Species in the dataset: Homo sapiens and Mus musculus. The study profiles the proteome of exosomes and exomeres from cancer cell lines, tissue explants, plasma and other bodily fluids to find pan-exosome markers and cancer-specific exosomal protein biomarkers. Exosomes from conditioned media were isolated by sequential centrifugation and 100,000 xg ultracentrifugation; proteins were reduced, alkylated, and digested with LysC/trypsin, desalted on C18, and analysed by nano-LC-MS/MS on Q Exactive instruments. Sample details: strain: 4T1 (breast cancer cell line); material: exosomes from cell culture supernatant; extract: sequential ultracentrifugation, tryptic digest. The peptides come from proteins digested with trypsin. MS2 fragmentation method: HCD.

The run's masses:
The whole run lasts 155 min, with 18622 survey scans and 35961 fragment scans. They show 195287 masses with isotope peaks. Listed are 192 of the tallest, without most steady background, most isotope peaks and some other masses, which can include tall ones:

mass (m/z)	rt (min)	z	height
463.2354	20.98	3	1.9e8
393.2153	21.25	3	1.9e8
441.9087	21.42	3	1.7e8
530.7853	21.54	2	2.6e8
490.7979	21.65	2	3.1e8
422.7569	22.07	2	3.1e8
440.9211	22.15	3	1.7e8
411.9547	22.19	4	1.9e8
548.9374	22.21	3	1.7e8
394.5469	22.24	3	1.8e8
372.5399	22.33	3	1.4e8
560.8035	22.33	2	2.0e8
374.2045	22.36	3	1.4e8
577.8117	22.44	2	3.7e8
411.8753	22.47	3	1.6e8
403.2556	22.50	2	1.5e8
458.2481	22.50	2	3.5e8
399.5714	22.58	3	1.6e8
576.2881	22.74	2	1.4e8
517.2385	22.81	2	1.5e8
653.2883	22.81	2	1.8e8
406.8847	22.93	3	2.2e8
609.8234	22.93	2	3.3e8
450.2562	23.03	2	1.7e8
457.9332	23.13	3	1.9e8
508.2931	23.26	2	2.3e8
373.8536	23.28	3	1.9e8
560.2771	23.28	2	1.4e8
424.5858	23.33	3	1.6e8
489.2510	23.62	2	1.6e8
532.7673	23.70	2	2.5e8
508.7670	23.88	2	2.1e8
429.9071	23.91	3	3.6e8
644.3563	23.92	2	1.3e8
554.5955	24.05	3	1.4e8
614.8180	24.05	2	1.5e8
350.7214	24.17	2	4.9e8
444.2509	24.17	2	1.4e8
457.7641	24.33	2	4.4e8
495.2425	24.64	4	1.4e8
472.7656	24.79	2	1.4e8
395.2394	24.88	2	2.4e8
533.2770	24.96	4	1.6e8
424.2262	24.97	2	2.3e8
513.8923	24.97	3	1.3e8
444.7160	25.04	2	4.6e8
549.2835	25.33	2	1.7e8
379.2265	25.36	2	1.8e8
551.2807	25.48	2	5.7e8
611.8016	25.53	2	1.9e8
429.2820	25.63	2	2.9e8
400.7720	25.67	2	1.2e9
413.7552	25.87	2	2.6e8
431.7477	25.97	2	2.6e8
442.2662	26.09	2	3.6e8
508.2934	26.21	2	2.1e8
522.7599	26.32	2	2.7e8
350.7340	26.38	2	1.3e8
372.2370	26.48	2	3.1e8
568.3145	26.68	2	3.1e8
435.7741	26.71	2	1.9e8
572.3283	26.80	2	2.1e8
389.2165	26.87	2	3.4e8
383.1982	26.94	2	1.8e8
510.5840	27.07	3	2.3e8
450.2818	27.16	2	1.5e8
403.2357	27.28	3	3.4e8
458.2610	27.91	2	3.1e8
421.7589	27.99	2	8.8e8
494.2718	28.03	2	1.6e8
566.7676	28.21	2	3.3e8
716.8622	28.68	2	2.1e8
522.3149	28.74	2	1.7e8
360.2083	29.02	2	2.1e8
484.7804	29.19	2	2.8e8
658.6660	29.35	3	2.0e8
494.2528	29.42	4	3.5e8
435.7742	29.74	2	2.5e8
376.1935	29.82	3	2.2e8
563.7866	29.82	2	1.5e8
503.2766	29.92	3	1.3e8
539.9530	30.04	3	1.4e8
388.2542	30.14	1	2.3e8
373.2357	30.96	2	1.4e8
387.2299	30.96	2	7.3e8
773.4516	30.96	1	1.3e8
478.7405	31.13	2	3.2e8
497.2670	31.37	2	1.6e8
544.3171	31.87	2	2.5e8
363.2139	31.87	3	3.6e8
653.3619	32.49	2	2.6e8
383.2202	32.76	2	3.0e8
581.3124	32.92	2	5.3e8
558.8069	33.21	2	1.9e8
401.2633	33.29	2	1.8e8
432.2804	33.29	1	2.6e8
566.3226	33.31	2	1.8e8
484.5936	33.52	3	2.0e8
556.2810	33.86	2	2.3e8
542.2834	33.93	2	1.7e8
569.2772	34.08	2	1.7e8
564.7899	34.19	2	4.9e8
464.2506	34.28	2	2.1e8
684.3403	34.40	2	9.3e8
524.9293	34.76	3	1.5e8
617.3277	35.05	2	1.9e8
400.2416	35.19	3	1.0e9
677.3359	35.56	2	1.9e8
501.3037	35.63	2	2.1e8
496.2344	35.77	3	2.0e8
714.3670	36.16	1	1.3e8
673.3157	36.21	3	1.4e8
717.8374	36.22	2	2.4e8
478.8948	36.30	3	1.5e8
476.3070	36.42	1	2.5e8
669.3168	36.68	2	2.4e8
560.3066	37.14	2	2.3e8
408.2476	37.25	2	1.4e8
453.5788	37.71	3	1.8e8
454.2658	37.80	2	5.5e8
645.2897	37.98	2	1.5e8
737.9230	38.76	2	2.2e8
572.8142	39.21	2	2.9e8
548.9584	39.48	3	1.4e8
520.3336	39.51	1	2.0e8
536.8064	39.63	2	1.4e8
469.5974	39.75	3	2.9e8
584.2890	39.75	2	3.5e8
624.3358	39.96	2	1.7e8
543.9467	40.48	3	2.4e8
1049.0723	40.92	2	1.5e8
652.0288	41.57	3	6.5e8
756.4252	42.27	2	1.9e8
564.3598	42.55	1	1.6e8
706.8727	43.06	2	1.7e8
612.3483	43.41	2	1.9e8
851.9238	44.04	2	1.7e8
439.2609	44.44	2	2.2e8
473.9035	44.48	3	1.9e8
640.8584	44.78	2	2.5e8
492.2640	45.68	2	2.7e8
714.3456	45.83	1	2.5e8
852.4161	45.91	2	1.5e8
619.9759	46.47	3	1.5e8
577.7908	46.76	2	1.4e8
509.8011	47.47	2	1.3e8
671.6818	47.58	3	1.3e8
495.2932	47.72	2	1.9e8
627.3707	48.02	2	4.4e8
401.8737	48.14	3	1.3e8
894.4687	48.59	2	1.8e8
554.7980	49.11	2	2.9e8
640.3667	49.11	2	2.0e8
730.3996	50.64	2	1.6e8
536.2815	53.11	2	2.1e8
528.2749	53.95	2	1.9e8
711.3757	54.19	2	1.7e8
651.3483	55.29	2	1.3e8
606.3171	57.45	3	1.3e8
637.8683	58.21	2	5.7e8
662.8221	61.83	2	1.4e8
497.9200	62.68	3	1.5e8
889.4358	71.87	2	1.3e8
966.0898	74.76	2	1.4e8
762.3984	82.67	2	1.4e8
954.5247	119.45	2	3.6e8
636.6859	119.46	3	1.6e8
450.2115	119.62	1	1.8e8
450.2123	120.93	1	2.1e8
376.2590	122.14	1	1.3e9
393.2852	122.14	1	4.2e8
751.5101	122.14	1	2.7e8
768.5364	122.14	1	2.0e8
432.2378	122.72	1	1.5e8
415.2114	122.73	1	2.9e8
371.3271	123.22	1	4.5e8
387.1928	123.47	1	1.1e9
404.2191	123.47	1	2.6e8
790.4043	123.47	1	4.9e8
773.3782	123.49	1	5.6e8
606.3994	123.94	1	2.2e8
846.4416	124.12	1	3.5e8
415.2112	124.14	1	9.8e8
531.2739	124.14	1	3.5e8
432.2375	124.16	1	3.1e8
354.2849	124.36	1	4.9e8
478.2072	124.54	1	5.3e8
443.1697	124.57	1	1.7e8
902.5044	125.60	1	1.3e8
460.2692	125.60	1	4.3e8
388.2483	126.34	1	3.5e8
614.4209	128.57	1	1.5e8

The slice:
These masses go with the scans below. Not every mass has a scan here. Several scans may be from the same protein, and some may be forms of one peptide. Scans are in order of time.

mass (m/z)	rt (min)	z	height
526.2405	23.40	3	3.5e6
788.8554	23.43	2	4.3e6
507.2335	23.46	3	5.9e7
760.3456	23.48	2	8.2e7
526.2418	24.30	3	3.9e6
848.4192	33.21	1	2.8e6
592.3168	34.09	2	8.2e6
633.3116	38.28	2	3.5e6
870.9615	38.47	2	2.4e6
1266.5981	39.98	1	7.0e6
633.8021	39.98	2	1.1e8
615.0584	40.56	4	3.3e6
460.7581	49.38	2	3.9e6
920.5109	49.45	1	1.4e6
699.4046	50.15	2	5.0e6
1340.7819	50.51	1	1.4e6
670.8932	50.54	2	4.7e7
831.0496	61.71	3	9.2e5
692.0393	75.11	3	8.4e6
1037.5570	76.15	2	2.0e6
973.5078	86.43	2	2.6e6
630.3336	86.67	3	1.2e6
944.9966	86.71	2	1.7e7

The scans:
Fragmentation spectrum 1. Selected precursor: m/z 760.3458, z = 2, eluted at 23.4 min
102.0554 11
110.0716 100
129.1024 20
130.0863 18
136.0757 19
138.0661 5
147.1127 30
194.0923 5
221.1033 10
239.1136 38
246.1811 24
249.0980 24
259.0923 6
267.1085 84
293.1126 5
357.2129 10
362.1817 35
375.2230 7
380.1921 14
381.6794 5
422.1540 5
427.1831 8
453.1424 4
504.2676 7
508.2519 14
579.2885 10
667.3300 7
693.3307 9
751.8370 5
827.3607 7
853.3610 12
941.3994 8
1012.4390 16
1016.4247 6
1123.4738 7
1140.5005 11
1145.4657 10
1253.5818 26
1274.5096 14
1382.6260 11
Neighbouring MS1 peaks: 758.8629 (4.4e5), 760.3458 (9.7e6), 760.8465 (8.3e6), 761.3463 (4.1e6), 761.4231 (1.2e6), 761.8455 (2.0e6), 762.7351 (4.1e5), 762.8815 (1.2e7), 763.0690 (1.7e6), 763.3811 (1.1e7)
Likeliest peptide: HELQANC[+57.0215]YEEVK (prob. 0.99)
Protein: Cofilin-1 (Cfl1, P18760)
Assignments:
102.0554 11 immonium E
110.0716 100 immonium H
129.1024 20 y1-H2O
130.0863 18 y1-NH3
136.0757 19 immonium Y
138.0661 5 ?
147.1127 30 y1
194.0923 5 ?
221.1033 10 ?
239.1136 38 a2
246.1811 24 y2
249.0980 24 b2-H2O
259.0923 6 internal-EE
267.1085 84 b2
293.1126 5 internal-YE
357.2129 10 y3-H2O
362.1817 35 b3-H2O
375.2230 7 y3
380.1921 14 b3
381.6794 5 ?
422.1540 5 internal-YEE
427.1831 8 b7²⁺
453.1424 4 internal-C[+57.0215]YE
504.2676 7 y4
508.2519 14 b4
579.2885 10 b5
667.3300 7 y5
693.3307 9 b6
751.8370 5 precursor-NH3²⁺
827.3607 7 y6
853.3610 12 b7
941.3994 8 y7
1012.4390 16 y8
1016.4247 6 b8
1123.4738 7 y9-NH3
1140.5005 11 y9
1145.4657 10 b9
1253.5818 26 y10
1274.5096 14 b10
1382.6260 11 y11

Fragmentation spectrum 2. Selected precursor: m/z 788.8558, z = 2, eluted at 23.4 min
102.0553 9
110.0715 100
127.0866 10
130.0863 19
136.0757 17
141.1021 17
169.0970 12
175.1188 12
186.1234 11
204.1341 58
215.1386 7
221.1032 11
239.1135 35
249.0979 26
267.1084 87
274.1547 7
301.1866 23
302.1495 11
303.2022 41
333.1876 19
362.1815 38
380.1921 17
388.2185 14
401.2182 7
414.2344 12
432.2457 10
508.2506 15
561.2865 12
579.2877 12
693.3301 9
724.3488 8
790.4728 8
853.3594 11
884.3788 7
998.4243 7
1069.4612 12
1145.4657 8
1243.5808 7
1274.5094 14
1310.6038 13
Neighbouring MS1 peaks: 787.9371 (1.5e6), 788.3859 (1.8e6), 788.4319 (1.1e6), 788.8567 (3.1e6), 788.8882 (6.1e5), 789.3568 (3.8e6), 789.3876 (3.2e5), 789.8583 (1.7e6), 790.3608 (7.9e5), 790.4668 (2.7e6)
Likeliest peptide: none found

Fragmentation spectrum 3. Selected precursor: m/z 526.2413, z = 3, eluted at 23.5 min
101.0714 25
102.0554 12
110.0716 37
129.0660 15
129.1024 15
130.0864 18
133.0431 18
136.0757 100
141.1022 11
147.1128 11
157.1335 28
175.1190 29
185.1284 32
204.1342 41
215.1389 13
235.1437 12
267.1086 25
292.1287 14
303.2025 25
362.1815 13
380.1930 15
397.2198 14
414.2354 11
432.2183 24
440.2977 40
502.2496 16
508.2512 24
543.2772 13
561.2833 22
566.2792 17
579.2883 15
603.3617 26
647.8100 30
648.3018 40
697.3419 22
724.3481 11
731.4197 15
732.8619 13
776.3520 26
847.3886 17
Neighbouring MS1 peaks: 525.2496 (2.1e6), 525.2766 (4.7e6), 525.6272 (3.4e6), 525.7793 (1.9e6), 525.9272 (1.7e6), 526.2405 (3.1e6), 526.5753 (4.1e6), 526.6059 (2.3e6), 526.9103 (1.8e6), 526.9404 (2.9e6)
Likeliest peptide: HELQANC[+57.0215]YEE[+57.0215]VK (prob. 0.40)
Protein: Cofilin-1 (Cfl1, P18760), if the peptide is right
Assignments:
101.0714 25 immonium Q
102.0554 12 immonium E
110.0716 37 immonium H
129.0660 15 ?
129.1024 15 y1-H2O
130.0864 18 y1-NH3
133.0431 18 immonium C(cam)
136.0757 100 immonium Y
141.1022 11 ?
147.1128 11 y1
157.1335 28 ?
175.1190 29 ?
185.1284 32 ?
204.1342 41 ?
215.1389 13 ?
235.1437 12 ?
267.1086 25 b2
292.1287 14 ?
303.2025 25 ?
362.1815 13 b3-H2O
380.1930 15 b3
397.2198 14 ?
414.2354 11 y3-H2O
432.2183 24 ?
440.2977 40 ?
502.2496 16 ?
508.2512 24 b4
543.2772 13 y4-H2O
561.2833 22 y4
566.2792 17 ?
579.2883 15 b5
603.3617 26 ?
647.8100 30 ?
648.3018 40 ?
697.3419 22 ?
724.3481 11 y5
731.4197 15 ?
732.8619 13 ?
776.3520 26 ?
847.3886 17 ?

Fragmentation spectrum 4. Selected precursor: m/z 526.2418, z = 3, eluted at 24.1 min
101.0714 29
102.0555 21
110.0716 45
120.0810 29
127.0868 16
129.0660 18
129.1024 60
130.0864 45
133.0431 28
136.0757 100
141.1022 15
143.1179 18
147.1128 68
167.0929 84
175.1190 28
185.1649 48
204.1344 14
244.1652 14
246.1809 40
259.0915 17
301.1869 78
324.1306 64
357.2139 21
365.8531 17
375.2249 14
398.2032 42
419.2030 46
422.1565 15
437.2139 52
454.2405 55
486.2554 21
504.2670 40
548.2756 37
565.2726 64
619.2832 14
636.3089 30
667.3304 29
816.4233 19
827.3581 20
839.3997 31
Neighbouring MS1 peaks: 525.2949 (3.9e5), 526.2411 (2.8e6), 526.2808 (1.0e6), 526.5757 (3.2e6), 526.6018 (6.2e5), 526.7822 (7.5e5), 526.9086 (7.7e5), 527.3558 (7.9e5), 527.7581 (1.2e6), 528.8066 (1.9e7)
Relative to scan 1, this peptide measures about 57.03 Da heavier. The peaks in common include scan 1's y1, y2, y3, y4, y5 and y6. Moved by the same mass: that scan's b2 to 324.13, b3 to 437.21, b4 to 565.27, b5 to 636.31.
Likeliest peptide: [+57.0215]-HELQANC[+57.0215]YEEVK (prob. 0.55) / H[+57.0215]ELQANC[+57.0215]YEEVK (prob. 0.15) / HE[+57.0215]LQANC[+57.0215]YEEVK (prob. 0.05)
Protein: Cofilin-1 (Cfl1, P18760), if the peptide is right
Assignments, taking the likeliest candidate:
101.0714 29 immonium Q
102.0555 21 immonium E
110.0716 45 immonium H
120.0810 29 ?
127.0868 16 ?
129.0660 18 ?
129.1024 60 y1-H2O
130.0864 45 y1-NH3
133.0431 28 immonium C(cam)
136.0757 100 immonium Y
141.1022 15 ?
143.1179 18 ?
147.1128 68 y1
167.0929 84 a1
175.1190 28 ?
185.1649 48 ?
204.1344 14 ?
244.1652 14 ?
246.1809 40 y2
259.0915 17 internal-EE
301.1869 78 ?
324.1306 64 b2
357.2139 21 y3-H2O
365.8531 17 ?
375.2249 14 y3
398.2032 42 ?
419.2030 46 b3-H2O
422.1565 15 internal-YEE
437.2139 52 b3
454.2405 55 ?
486.2554 21 y4-H2O
504.2670 40 y4
548.2756 37 ?
565.2726 64 b4
619.2832 14 b5-NH3
636.3089 30 b5
667.3304 29 y5
816.4233 19 ?
827.3581 20 y6
839.3997 31 ?

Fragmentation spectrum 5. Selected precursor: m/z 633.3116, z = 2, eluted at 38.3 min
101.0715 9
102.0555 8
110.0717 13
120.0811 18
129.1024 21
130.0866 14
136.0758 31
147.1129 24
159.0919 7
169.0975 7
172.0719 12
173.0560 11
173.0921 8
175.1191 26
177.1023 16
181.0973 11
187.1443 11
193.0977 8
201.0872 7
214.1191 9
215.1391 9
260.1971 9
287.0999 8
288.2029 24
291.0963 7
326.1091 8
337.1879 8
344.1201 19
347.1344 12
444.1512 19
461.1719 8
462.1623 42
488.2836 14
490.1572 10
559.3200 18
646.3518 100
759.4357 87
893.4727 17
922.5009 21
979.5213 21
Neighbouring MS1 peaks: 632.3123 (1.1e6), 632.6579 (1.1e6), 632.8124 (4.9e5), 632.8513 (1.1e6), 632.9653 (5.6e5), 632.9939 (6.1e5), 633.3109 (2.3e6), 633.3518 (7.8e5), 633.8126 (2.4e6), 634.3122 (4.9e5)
Likeliest peptide: DGNGYISAAELR (prob. 0.99)
Protein: Calmodulin-1 (Calm1, P0DP26)
Assignments:
101.0715 9 ?
102.0555 8 immonium E
110.0717 13 ?
120.0811 18 ?
129.1024 21 ?
130.0866 14 ?
136.0758 31 immonium Y
147.1129 24 ?
159.0919 7 ?
169.0975 7 ?
172.0719 12 internal-GN
173.0560 11 b2
173.0921 8 internal-AE-CO
175.1191 26 y1
177.1023 16 ?
181.0973 11 ?
187.1443 11 ?
193.0977 8 ?
201.0872 7 internal-AE
214.1191 9 ?
215.1391 9 ?
260.1971 9 ?
287.0999 8 b3
288.2029 24 y2
291.0963 7 ?
326.1091 8 b4-H2O
337.1879 8 ?
344.1201 19 b4
347.1344 12 ?
444.1512 19 ?
461.1719 8 ?
462.1623 42 ?
488.2836 14 y4
490.1572 10 b5-NH3
559.3200 18 y5
646.3518 100 y6
759.4357 87 y7
893.4727 17 ?
922.5009 21 y8
979.5213 21 y9

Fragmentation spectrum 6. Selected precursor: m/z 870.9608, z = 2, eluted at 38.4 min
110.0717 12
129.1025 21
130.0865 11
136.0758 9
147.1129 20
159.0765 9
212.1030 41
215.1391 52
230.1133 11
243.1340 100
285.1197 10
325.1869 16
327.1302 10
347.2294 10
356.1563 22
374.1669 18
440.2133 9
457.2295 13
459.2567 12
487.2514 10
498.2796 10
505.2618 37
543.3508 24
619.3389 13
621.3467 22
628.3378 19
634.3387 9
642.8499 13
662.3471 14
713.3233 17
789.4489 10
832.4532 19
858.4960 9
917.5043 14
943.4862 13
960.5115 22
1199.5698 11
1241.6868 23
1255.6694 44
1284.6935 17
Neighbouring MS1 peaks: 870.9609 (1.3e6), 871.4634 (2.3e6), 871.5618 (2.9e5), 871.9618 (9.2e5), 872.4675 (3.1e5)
Likeliest peptide: LEVDPNIQAVR[+0.9840]TQEK (prob. 0.90)
Protein: Keratin, type II cytoskeletal 8 (Krt8, P11679) (or a close relative)
Assignments:
110.0717 12 ?
129.1025 21 y1-H2O
130.0865 11 y1-NH3
136.0758 9 ?
147.1129 20 y1
159.0765 9 ?
212.1030 41 internal-PN
215.1391 52 a2
230.1133 11 internal-TQ
243.1340 100 b2
285.1197 10 ?
325.1869 16 internal-PNI
327.1302 10 internal-DPN
347.2294 10 ?
356.1563 22 ?
374.1669 18 ?
440.2133 9 internal-DPNI
457.2295 13 b4
459.2567 12 ?
487.2514 10 y4-H2O
498.2796 10 ?
505.2618 37 y4
543.3508 24 ?
619.3389 13 ?
621.3467 22 ?
628.3378 19 ?
634.3387 9 y11-NH3²⁺
642.8499 13 y11²⁺
662.3471 14 y5
713.3233 17 ?
789.4489 10 ?
832.4532 19 y7
858.4960 9 ?
917.5043 14 ?
943.4862 13 y8-NH3
960.5115 22 y8
1199.5698 11 ?
1241.6868 23 ?
1255.6694 44 ?
1284.6935 17 y11

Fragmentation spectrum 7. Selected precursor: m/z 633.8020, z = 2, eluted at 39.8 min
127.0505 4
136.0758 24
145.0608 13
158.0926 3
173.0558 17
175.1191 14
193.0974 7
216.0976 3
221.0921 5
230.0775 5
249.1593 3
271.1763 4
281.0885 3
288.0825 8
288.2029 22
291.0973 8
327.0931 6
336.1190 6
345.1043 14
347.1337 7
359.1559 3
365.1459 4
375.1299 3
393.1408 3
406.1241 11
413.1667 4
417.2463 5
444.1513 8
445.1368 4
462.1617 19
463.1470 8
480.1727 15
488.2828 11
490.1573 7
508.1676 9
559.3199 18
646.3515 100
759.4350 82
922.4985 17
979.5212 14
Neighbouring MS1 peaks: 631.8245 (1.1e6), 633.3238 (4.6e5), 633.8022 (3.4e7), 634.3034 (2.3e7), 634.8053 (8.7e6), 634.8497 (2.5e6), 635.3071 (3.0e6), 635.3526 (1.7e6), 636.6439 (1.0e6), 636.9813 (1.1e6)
Against scan 5, this peptide measures about 0.98 Da heavier. Shared peaks include that scan's y1, y2, y4, y5, y6, y7, y8 and y9. Shifted by that mass: that scan's b3 to 288.08, b4 to 345.10.
Likeliest peptide: DGN[+0.9840]GYISAAELR (prob. 0.99)
Protein: Calmodulin-1 (Calm1, P0DP26)
Assignments:
127.0505 4 ?
136.0758 24 immonium Y
145.0608 13 a2
158.0926 3 y1-NH3
173.0558 17 b2
175.1191 14 y1
193.0974 7 internal-GY-CO
216.0976 3 ?
221.0921 5 internal-GY
230.0775 5 internal-GN[+0.9840]G
249.1593 3 ?
271.1763 4 y2-NH3
281.0885 3 ?
288.0825 8 b3
288.2029 22 y2
291.0973 8 ?
327.0931 6 b4-H2O
336.1190 6 internal-N[+0.9840]GY
345.1043 14 b4
347.1337 7 ?
359.1559 3 internal-SAAE
365.1459 4 ?
375.1299 3 ?
393.1408 3 internal-GN[+0.9840]GY
406.1241 11 ?
413.1667 4 ?
417.2463 5 y3
444.1513 8 ?
445.1368 4 ?
462.1617 19 ?
463.1470 8 ?
480.1727 15 a5
488.2828 11 y4
490.1573 7 b5-H2O
508.1676 9 b5
559.3199 18 y5
646.3515 100 y6
759.4350 82 y7
922.4985 17 y8
979.5212 14 y9

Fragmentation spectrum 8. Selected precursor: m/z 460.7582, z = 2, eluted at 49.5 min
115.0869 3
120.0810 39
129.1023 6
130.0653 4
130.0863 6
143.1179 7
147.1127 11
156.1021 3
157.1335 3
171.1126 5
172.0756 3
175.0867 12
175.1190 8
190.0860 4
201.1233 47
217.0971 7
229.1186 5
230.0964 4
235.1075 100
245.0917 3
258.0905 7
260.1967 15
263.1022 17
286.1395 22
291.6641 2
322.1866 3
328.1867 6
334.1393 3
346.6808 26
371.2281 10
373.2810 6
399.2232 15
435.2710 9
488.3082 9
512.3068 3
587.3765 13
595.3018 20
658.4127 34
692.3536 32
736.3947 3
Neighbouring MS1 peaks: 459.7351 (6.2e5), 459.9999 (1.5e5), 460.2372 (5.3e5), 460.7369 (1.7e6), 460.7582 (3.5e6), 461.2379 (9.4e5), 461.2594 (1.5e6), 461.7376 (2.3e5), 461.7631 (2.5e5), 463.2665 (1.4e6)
Likeliest peptide: DFAVDIIK (prob. 0.99)
Protein: Inorganic pyrophosphatase (Ppa1, Q9D819)
Assignments:
115.0869 3 ?
120.0810 39 immonium F
129.1023 6 y1-H2O
130.0653 4 ?
130.0863 6 y1-NH3
143.1179 7 internal-AV-CO
147.1127 11 y1
156.1021 3 ?
157.1335 3 ?
171.1126 5 internal-AV
172.0756 3 ?
175.0867 12 ?
175.1190 8 ?
190.0860 4 ?
201.1233 47 internal-DI-CO
217.0971 7 ?
229.1186 5 internal-DI
230.0964 4 ?
235.1075 100 a2
245.0917 3 b2-H2O
258.0905 7 ?
260.1967 15 y2
263.1022 17 b2
286.1395 22 internal-AVD
291.6641 2 ?
322.1866 3 ?
328.1867 6 internal-VDI
334.1393 3 b3
346.6808 26 ?
371.2281 10 ?
373.2810 6 y3
399.2232 15 internal-AVDI
435.2710 9 ?
488.3082 9 y4
512.3068 3 ?
587.3765 13 y5
595.3018 20 ?
658.4127 34 y6
692.3536 32 ?
736.3947 3 ?

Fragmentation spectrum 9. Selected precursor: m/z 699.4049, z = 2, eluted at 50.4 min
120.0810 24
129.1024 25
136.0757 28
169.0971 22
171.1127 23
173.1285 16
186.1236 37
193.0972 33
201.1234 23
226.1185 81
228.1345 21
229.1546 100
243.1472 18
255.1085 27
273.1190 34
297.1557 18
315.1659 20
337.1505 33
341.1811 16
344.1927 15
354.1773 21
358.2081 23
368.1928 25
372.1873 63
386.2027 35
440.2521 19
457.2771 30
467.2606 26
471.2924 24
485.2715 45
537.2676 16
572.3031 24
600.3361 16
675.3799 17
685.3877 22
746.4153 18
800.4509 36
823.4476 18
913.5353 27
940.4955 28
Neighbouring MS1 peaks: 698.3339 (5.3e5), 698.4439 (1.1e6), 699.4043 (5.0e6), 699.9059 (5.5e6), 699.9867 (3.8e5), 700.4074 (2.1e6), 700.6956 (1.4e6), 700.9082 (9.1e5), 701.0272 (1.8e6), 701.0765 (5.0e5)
Likeliest peptide: LGGSAVISLEGK[+57.0215]PL (prob. 0.70)
Protein: Cofilin-1 (Cfl1, P18760), if the peptide is right
Assignments:
120.0810 24 ?
129.1024 25 ?
136.0757 28 ?
169.0971 22 ?
171.1127 23 b2
173.1285 16 internal-IS-CO
186.1236 37 ?
193.0972 33 ?
201.1234 23 internal-IS
226.1185 81 ?
228.1345 21 b3
229.1546 100 y2
243.1472 18 internal-GK[+57.0215]
255.1085 27 ?
273.1190 34 internal-GGSA
297.1557 18 b4-H2O
315.1659 20 b4
337.1505 33 ?
341.1811 16 ?
344.1927 15 ?
354.1773 21 internal-EGK[+57.0215]-H2O
358.2081 23 a5
368.1928 25 b5-H2O
372.1873 63 internal-EGK[+57.0215]
386.2027 35 b5
440.2521 19 ?
457.2771 30 a6
467.2606 26 b6-H2O
471.2924 24 y4
485.2715 45 b6
537.2676 16 ?
572.3031 24 ?
600.3361 16 y5
675.3799 17 ?
685.3877 22 b8
746.4153 18 ?
800.4509 36 y7
823.4476 18 ?
913.5353 27 y8
940.4955 28 ?

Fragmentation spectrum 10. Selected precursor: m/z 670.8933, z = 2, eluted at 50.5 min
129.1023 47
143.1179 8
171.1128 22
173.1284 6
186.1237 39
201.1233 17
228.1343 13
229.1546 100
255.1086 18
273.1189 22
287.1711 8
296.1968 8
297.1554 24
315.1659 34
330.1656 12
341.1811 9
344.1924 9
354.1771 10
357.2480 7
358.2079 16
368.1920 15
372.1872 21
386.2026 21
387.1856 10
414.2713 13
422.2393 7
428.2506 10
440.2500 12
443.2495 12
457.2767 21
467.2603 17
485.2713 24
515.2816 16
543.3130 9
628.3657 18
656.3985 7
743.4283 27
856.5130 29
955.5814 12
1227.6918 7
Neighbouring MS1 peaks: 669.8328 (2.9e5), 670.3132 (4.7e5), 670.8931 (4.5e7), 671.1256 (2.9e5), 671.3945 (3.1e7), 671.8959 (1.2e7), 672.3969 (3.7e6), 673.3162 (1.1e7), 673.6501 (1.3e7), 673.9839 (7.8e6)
Likeliest peptide: LGGSAVISLEGKPL (prob. 0.99)
Protein: Cofilin-1 (Cfl1, P18760)
Assignments:
129.1023 47 ?
143.1179 8 a2
171.1128 22 b2
173.1284 6 internal-IS-CO
186.1237 39 internal-GK
201.1233 17 internal-IS
228.1343 13 b3
229.1546 100 y2
255.1086 18 ?
273.1189 22 internal-GGSA
287.1711 8 a4
296.1968 8 ?
297.1554 24 b4-H2O
315.1659 34 b4
330.1656 12 internal-SLE
341.1811 9 ?
344.1924 9 ?
354.1771 10 ?
357.2480 7 y3
358.2079 16 a5
368.1920 15 b5-H2O
372.1872 21 ?
386.2026 21 b5
387.1856 10 internal-SLEG
414.2713 13 y4
422.2393 7 ?
428.2506 10 internal-LEGK
440.2500 12 ?
443.2495 12 internal-ISLE
457.2767 21 a6
467.2603 17 b6-H2O
485.2713 24 b6
515.2816 16 ?
543.3130 9 y5
628.3657 18 ?
656.3985 7 y6
743.4283 27 y7
856.5130 29 y8
955.5814 12 y9
1227.6918 7 y13

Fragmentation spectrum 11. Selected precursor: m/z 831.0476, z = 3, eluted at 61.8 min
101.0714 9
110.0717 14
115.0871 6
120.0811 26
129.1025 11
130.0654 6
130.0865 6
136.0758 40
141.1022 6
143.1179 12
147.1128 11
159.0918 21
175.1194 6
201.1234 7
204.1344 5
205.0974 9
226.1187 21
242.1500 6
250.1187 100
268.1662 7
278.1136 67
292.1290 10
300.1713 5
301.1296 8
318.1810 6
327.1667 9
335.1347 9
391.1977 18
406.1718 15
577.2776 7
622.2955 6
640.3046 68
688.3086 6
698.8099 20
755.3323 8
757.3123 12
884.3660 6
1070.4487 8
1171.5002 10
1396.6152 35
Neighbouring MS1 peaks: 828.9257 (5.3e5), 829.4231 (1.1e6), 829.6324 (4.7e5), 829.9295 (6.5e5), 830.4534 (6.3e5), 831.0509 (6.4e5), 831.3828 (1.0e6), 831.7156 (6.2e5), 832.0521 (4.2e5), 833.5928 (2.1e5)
Likeliest peptide: [+57.0215]-GYIWNYGAIPQTWEDPGHSDK (prob. 0.75)
Protein: Inorganic pyrophosphatase (Ppa1, Q9D819), if the peptide is right
Assignments:
101.0714 9 immonium Q
110.0717 14 immonium H
115.0871 6 ?
120.0811 26 ?
129.1025 11 y1-H2O
130.0654 6 ?
130.0865 6 y1-NH3
136.0758 40 immonium Y
141.1022 6 ?
143.1179 12 ?
147.1128 11 y1
159.0918 21 immonium W
175.1194 6 ?
201.1234 7 ?
204.1344 5 ?
205.0974 9 ?
226.1187 21 internal-PQ
242.1500 6 internal-GAI
250.1187 100 a2
268.1662 7 ?
278.1136 67 b2
292.1290 10 internal-YGA
300.1713 5 internal-IW
301.1296 8 internal-WN
318.1810 6 ?
327.1667 9 internal-PQT
335.1347 9 internal-NYG
391.1977 18 b3
406.1718 15 internal-NYGA
577.2776 7 b4
622.2955 6 y6-H2O
640.3046 68 y6
688.3086 6 ?
698.8099 20 y12²⁺
755.3323 8 y7
757.3123 12 internal-PQTWED
884.3660 6 ?
1070.4487 8 y9
1171.5002 10 y10
1396.6152 35 y12

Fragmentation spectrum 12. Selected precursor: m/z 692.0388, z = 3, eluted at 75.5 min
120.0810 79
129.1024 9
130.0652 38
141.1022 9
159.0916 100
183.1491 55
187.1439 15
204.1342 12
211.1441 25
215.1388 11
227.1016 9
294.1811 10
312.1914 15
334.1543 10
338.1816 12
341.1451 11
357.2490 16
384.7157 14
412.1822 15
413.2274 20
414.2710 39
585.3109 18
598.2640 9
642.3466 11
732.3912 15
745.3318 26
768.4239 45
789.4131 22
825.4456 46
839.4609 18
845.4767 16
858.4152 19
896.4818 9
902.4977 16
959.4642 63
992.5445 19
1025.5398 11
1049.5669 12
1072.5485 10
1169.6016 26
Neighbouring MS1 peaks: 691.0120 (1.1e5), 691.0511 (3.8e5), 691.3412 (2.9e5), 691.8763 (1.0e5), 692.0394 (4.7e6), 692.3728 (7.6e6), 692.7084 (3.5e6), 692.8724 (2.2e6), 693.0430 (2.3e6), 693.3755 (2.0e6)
Likeliest peptide: none found

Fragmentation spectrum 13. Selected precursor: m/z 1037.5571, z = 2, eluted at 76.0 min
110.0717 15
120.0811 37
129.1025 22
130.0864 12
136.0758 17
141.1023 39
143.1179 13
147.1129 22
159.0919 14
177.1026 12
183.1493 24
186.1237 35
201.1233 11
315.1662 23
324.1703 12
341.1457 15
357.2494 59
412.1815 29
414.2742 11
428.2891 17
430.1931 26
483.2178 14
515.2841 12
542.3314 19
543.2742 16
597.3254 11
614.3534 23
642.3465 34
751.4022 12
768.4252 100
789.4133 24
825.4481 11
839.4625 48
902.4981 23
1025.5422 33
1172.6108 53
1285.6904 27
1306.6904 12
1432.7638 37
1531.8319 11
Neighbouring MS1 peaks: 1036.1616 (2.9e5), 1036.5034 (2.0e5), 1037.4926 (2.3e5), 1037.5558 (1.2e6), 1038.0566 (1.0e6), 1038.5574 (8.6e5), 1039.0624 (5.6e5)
Likeliest peptide: [+57.0215]-KEDLVFIFWAPENAPLK (prob. 0.75) / K[+57.0215]EDLVFIFWAPENAPLK (prob. 0.15)
Protein: Cofilin-1 (Cfl1, P18760)
Assignments, taking the likeliest candidate:
110.0717 15 ?
120.0811 37 immonium F
129.1025 22 y1-H2O
130.0864 12 y1-NH3
136.0758 17 ?
141.1023 39 ?
143.1179 13 ?
147.1129 22 y1
159.0919 14 immonium W
177.1026 12 ?
183.1493 24 ?
186.1237 35 b1
201.1233 11 ?
315.1662 23 b2
324.1703 12 ?
341.1457 15 internal-PEN
357.2494 59 y3
412.1815 29 b3-H2O
414.2742 11 ?
428.2891 17 y4
430.1931 26 b3
483.2178 14 ?
515.2841 12 a4
542.3314 19 y5
543.2742 16 b4
597.3254 11 ?
614.3534 23 a5
642.3465 34 b5
751.4022 12 y7-NH3
768.4252 100 y7
789.4133 24 b6
825.4481 11 ?
839.4625 48 y8
902.4981 23 b7
1025.5422 33 y9
1172.6108 53 y10
1285.6904 27 y11
1306.6904 12 b10
1432.7638 37 y12
1531.8319 11 y13

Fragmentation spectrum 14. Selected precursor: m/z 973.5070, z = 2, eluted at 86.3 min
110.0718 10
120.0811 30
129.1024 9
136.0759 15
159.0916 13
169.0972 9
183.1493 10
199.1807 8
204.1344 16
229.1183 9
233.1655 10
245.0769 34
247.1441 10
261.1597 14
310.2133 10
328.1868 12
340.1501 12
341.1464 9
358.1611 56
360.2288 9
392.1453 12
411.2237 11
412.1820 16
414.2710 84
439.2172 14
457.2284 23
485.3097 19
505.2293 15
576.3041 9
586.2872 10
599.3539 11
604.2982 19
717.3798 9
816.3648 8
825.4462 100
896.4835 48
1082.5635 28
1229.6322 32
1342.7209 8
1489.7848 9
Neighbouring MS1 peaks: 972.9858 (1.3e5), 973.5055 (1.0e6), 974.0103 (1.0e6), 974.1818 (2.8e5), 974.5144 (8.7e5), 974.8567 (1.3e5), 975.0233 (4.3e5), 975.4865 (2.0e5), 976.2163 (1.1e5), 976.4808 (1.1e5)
Likeliest peptide: none found

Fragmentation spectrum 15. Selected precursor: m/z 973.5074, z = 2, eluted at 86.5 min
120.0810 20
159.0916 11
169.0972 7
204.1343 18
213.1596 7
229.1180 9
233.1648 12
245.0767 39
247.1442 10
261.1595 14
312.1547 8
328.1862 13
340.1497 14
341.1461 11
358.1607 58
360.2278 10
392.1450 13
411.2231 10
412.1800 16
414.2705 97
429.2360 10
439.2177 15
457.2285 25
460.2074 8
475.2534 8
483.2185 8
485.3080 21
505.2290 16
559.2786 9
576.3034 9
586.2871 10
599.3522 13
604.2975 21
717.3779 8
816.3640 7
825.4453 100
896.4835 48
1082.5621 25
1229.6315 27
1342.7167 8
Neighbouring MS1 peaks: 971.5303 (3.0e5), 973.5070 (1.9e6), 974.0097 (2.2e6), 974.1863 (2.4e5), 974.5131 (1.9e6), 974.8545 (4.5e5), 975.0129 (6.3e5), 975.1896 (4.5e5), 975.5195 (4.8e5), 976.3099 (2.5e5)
Likeliest peptide: none found

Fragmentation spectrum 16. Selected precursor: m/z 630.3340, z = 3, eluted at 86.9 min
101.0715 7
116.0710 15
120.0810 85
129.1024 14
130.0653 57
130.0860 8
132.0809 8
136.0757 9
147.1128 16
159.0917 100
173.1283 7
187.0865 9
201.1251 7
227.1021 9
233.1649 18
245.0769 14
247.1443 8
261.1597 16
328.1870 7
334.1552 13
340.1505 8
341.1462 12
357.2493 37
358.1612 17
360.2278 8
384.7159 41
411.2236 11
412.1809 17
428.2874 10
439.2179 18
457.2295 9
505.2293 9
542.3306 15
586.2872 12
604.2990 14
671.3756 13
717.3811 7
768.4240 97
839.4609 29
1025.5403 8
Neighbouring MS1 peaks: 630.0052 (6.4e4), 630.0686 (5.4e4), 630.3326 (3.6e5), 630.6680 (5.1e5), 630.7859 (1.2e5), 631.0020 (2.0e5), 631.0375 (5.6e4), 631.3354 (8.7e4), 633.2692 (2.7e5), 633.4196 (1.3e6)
Likeliest peptide: EDLVFIFWAPENAPLK (prob. 0.99)
Protein: Cofilin-1 (Cfl1, P18760)
Assignments:
101.0715 7 ?
116.0710 15 ?
120.0810 85 immonium F
129.1024 14 y1-H2O
130.0653 57 ?
130.0860 8 y1-NH3
132.0809 8 ?
136.0757 9 ?
147.1128 16 y1
159.0917 100 immonium W
173.1283 7 ?
187.0865 9 ?
201.1251 7 ?
227.1021 9 internal-PE
233.1649 18 internal-FI-CO
245.0769 14 b2
247.1443 8 internal-VF
261.1597 16 internal-FI
328.1870 7 internal-DLV
334.1552 13 internal-FW
340.1505 8 b3-H2O
341.1462 12 internal-PEN
357.2493 37 y3
358.1612 17 b3
360.2278 8 internal-LVF
384.7159 41 y7²⁺
411.2236 11 ?
412.1809 17 internal-APEN
428.2874 10 y4
439.2179 18 b4-H2O
457.2295 9 b4
505.2293 9 ?
542.3306 15 y5
586.2872 12 b5-H2O
604.2990 14 b5
671.3756 13 y6
717.3811 7 b6
768.4240 97 y7
839.4609 29 y8
1025.5403 8 y9

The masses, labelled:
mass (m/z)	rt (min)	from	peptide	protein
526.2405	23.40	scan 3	HELQANC[+57.0215]YEE[+57.0215]VK (only a guess)	Cfl1, if the peptide is right
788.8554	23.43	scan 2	unassigned	-
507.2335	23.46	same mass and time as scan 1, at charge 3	HELQANC[+57.0215]YEEVK	Cfl1
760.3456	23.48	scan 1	HELQANC[+57.0215]YEEVK	Cfl1
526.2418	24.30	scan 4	[+57.0215]-HELQANC[+57.0215]YEEVK (uncertain)	Cfl1, if the peptide is right
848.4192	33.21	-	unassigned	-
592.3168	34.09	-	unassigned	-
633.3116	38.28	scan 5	DGNGYISAAELR	Calm1
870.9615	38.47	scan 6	LEVDPNIQAVR[+0.9840]TQEK	Krt8 (or a close relative)
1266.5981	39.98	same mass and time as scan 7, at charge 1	DGN[+0.9840]GYISAAELR	Calm1
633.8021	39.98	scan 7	DGN[+0.9840]GYISAAELR	Calm1
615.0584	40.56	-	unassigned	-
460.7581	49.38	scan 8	DFAVDIIK	Ppa1
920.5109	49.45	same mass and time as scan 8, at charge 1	DFAVDIIK	Ppa1
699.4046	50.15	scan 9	LGGSAVISLEGK[+57.0215]PL (uncertain)	Cfl1, if the peptide is right
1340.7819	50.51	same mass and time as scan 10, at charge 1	LGGSAVISLEGKPL	Cfl1
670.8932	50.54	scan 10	LGGSAVISLEGKPL	Cfl1
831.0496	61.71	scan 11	[+57.0215]-GYIWNYGAIPQTWEDPGHSDK (uncertain)	Ppa1, if the peptide is right
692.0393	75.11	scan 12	unassigned	-
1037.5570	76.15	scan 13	[+57.0215]-KEDLVFIFWAPENAPLK (site uncertain)	Cfl1
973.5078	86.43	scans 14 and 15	unassigned	-
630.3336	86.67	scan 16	EDLVFIFWAPENAPLK	Cfl1
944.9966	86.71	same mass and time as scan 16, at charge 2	EDLVFIFWAPENAPLK	Cfl1

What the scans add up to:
- Scans 1, 10, 13 and 16: 4 peptides of Cofilin-1 (Cfl1, P18760). These scans cover residues 96-112, 133-144 and 153-166 of its 166 residues. Scans 3, 4 and 9 may belong here too.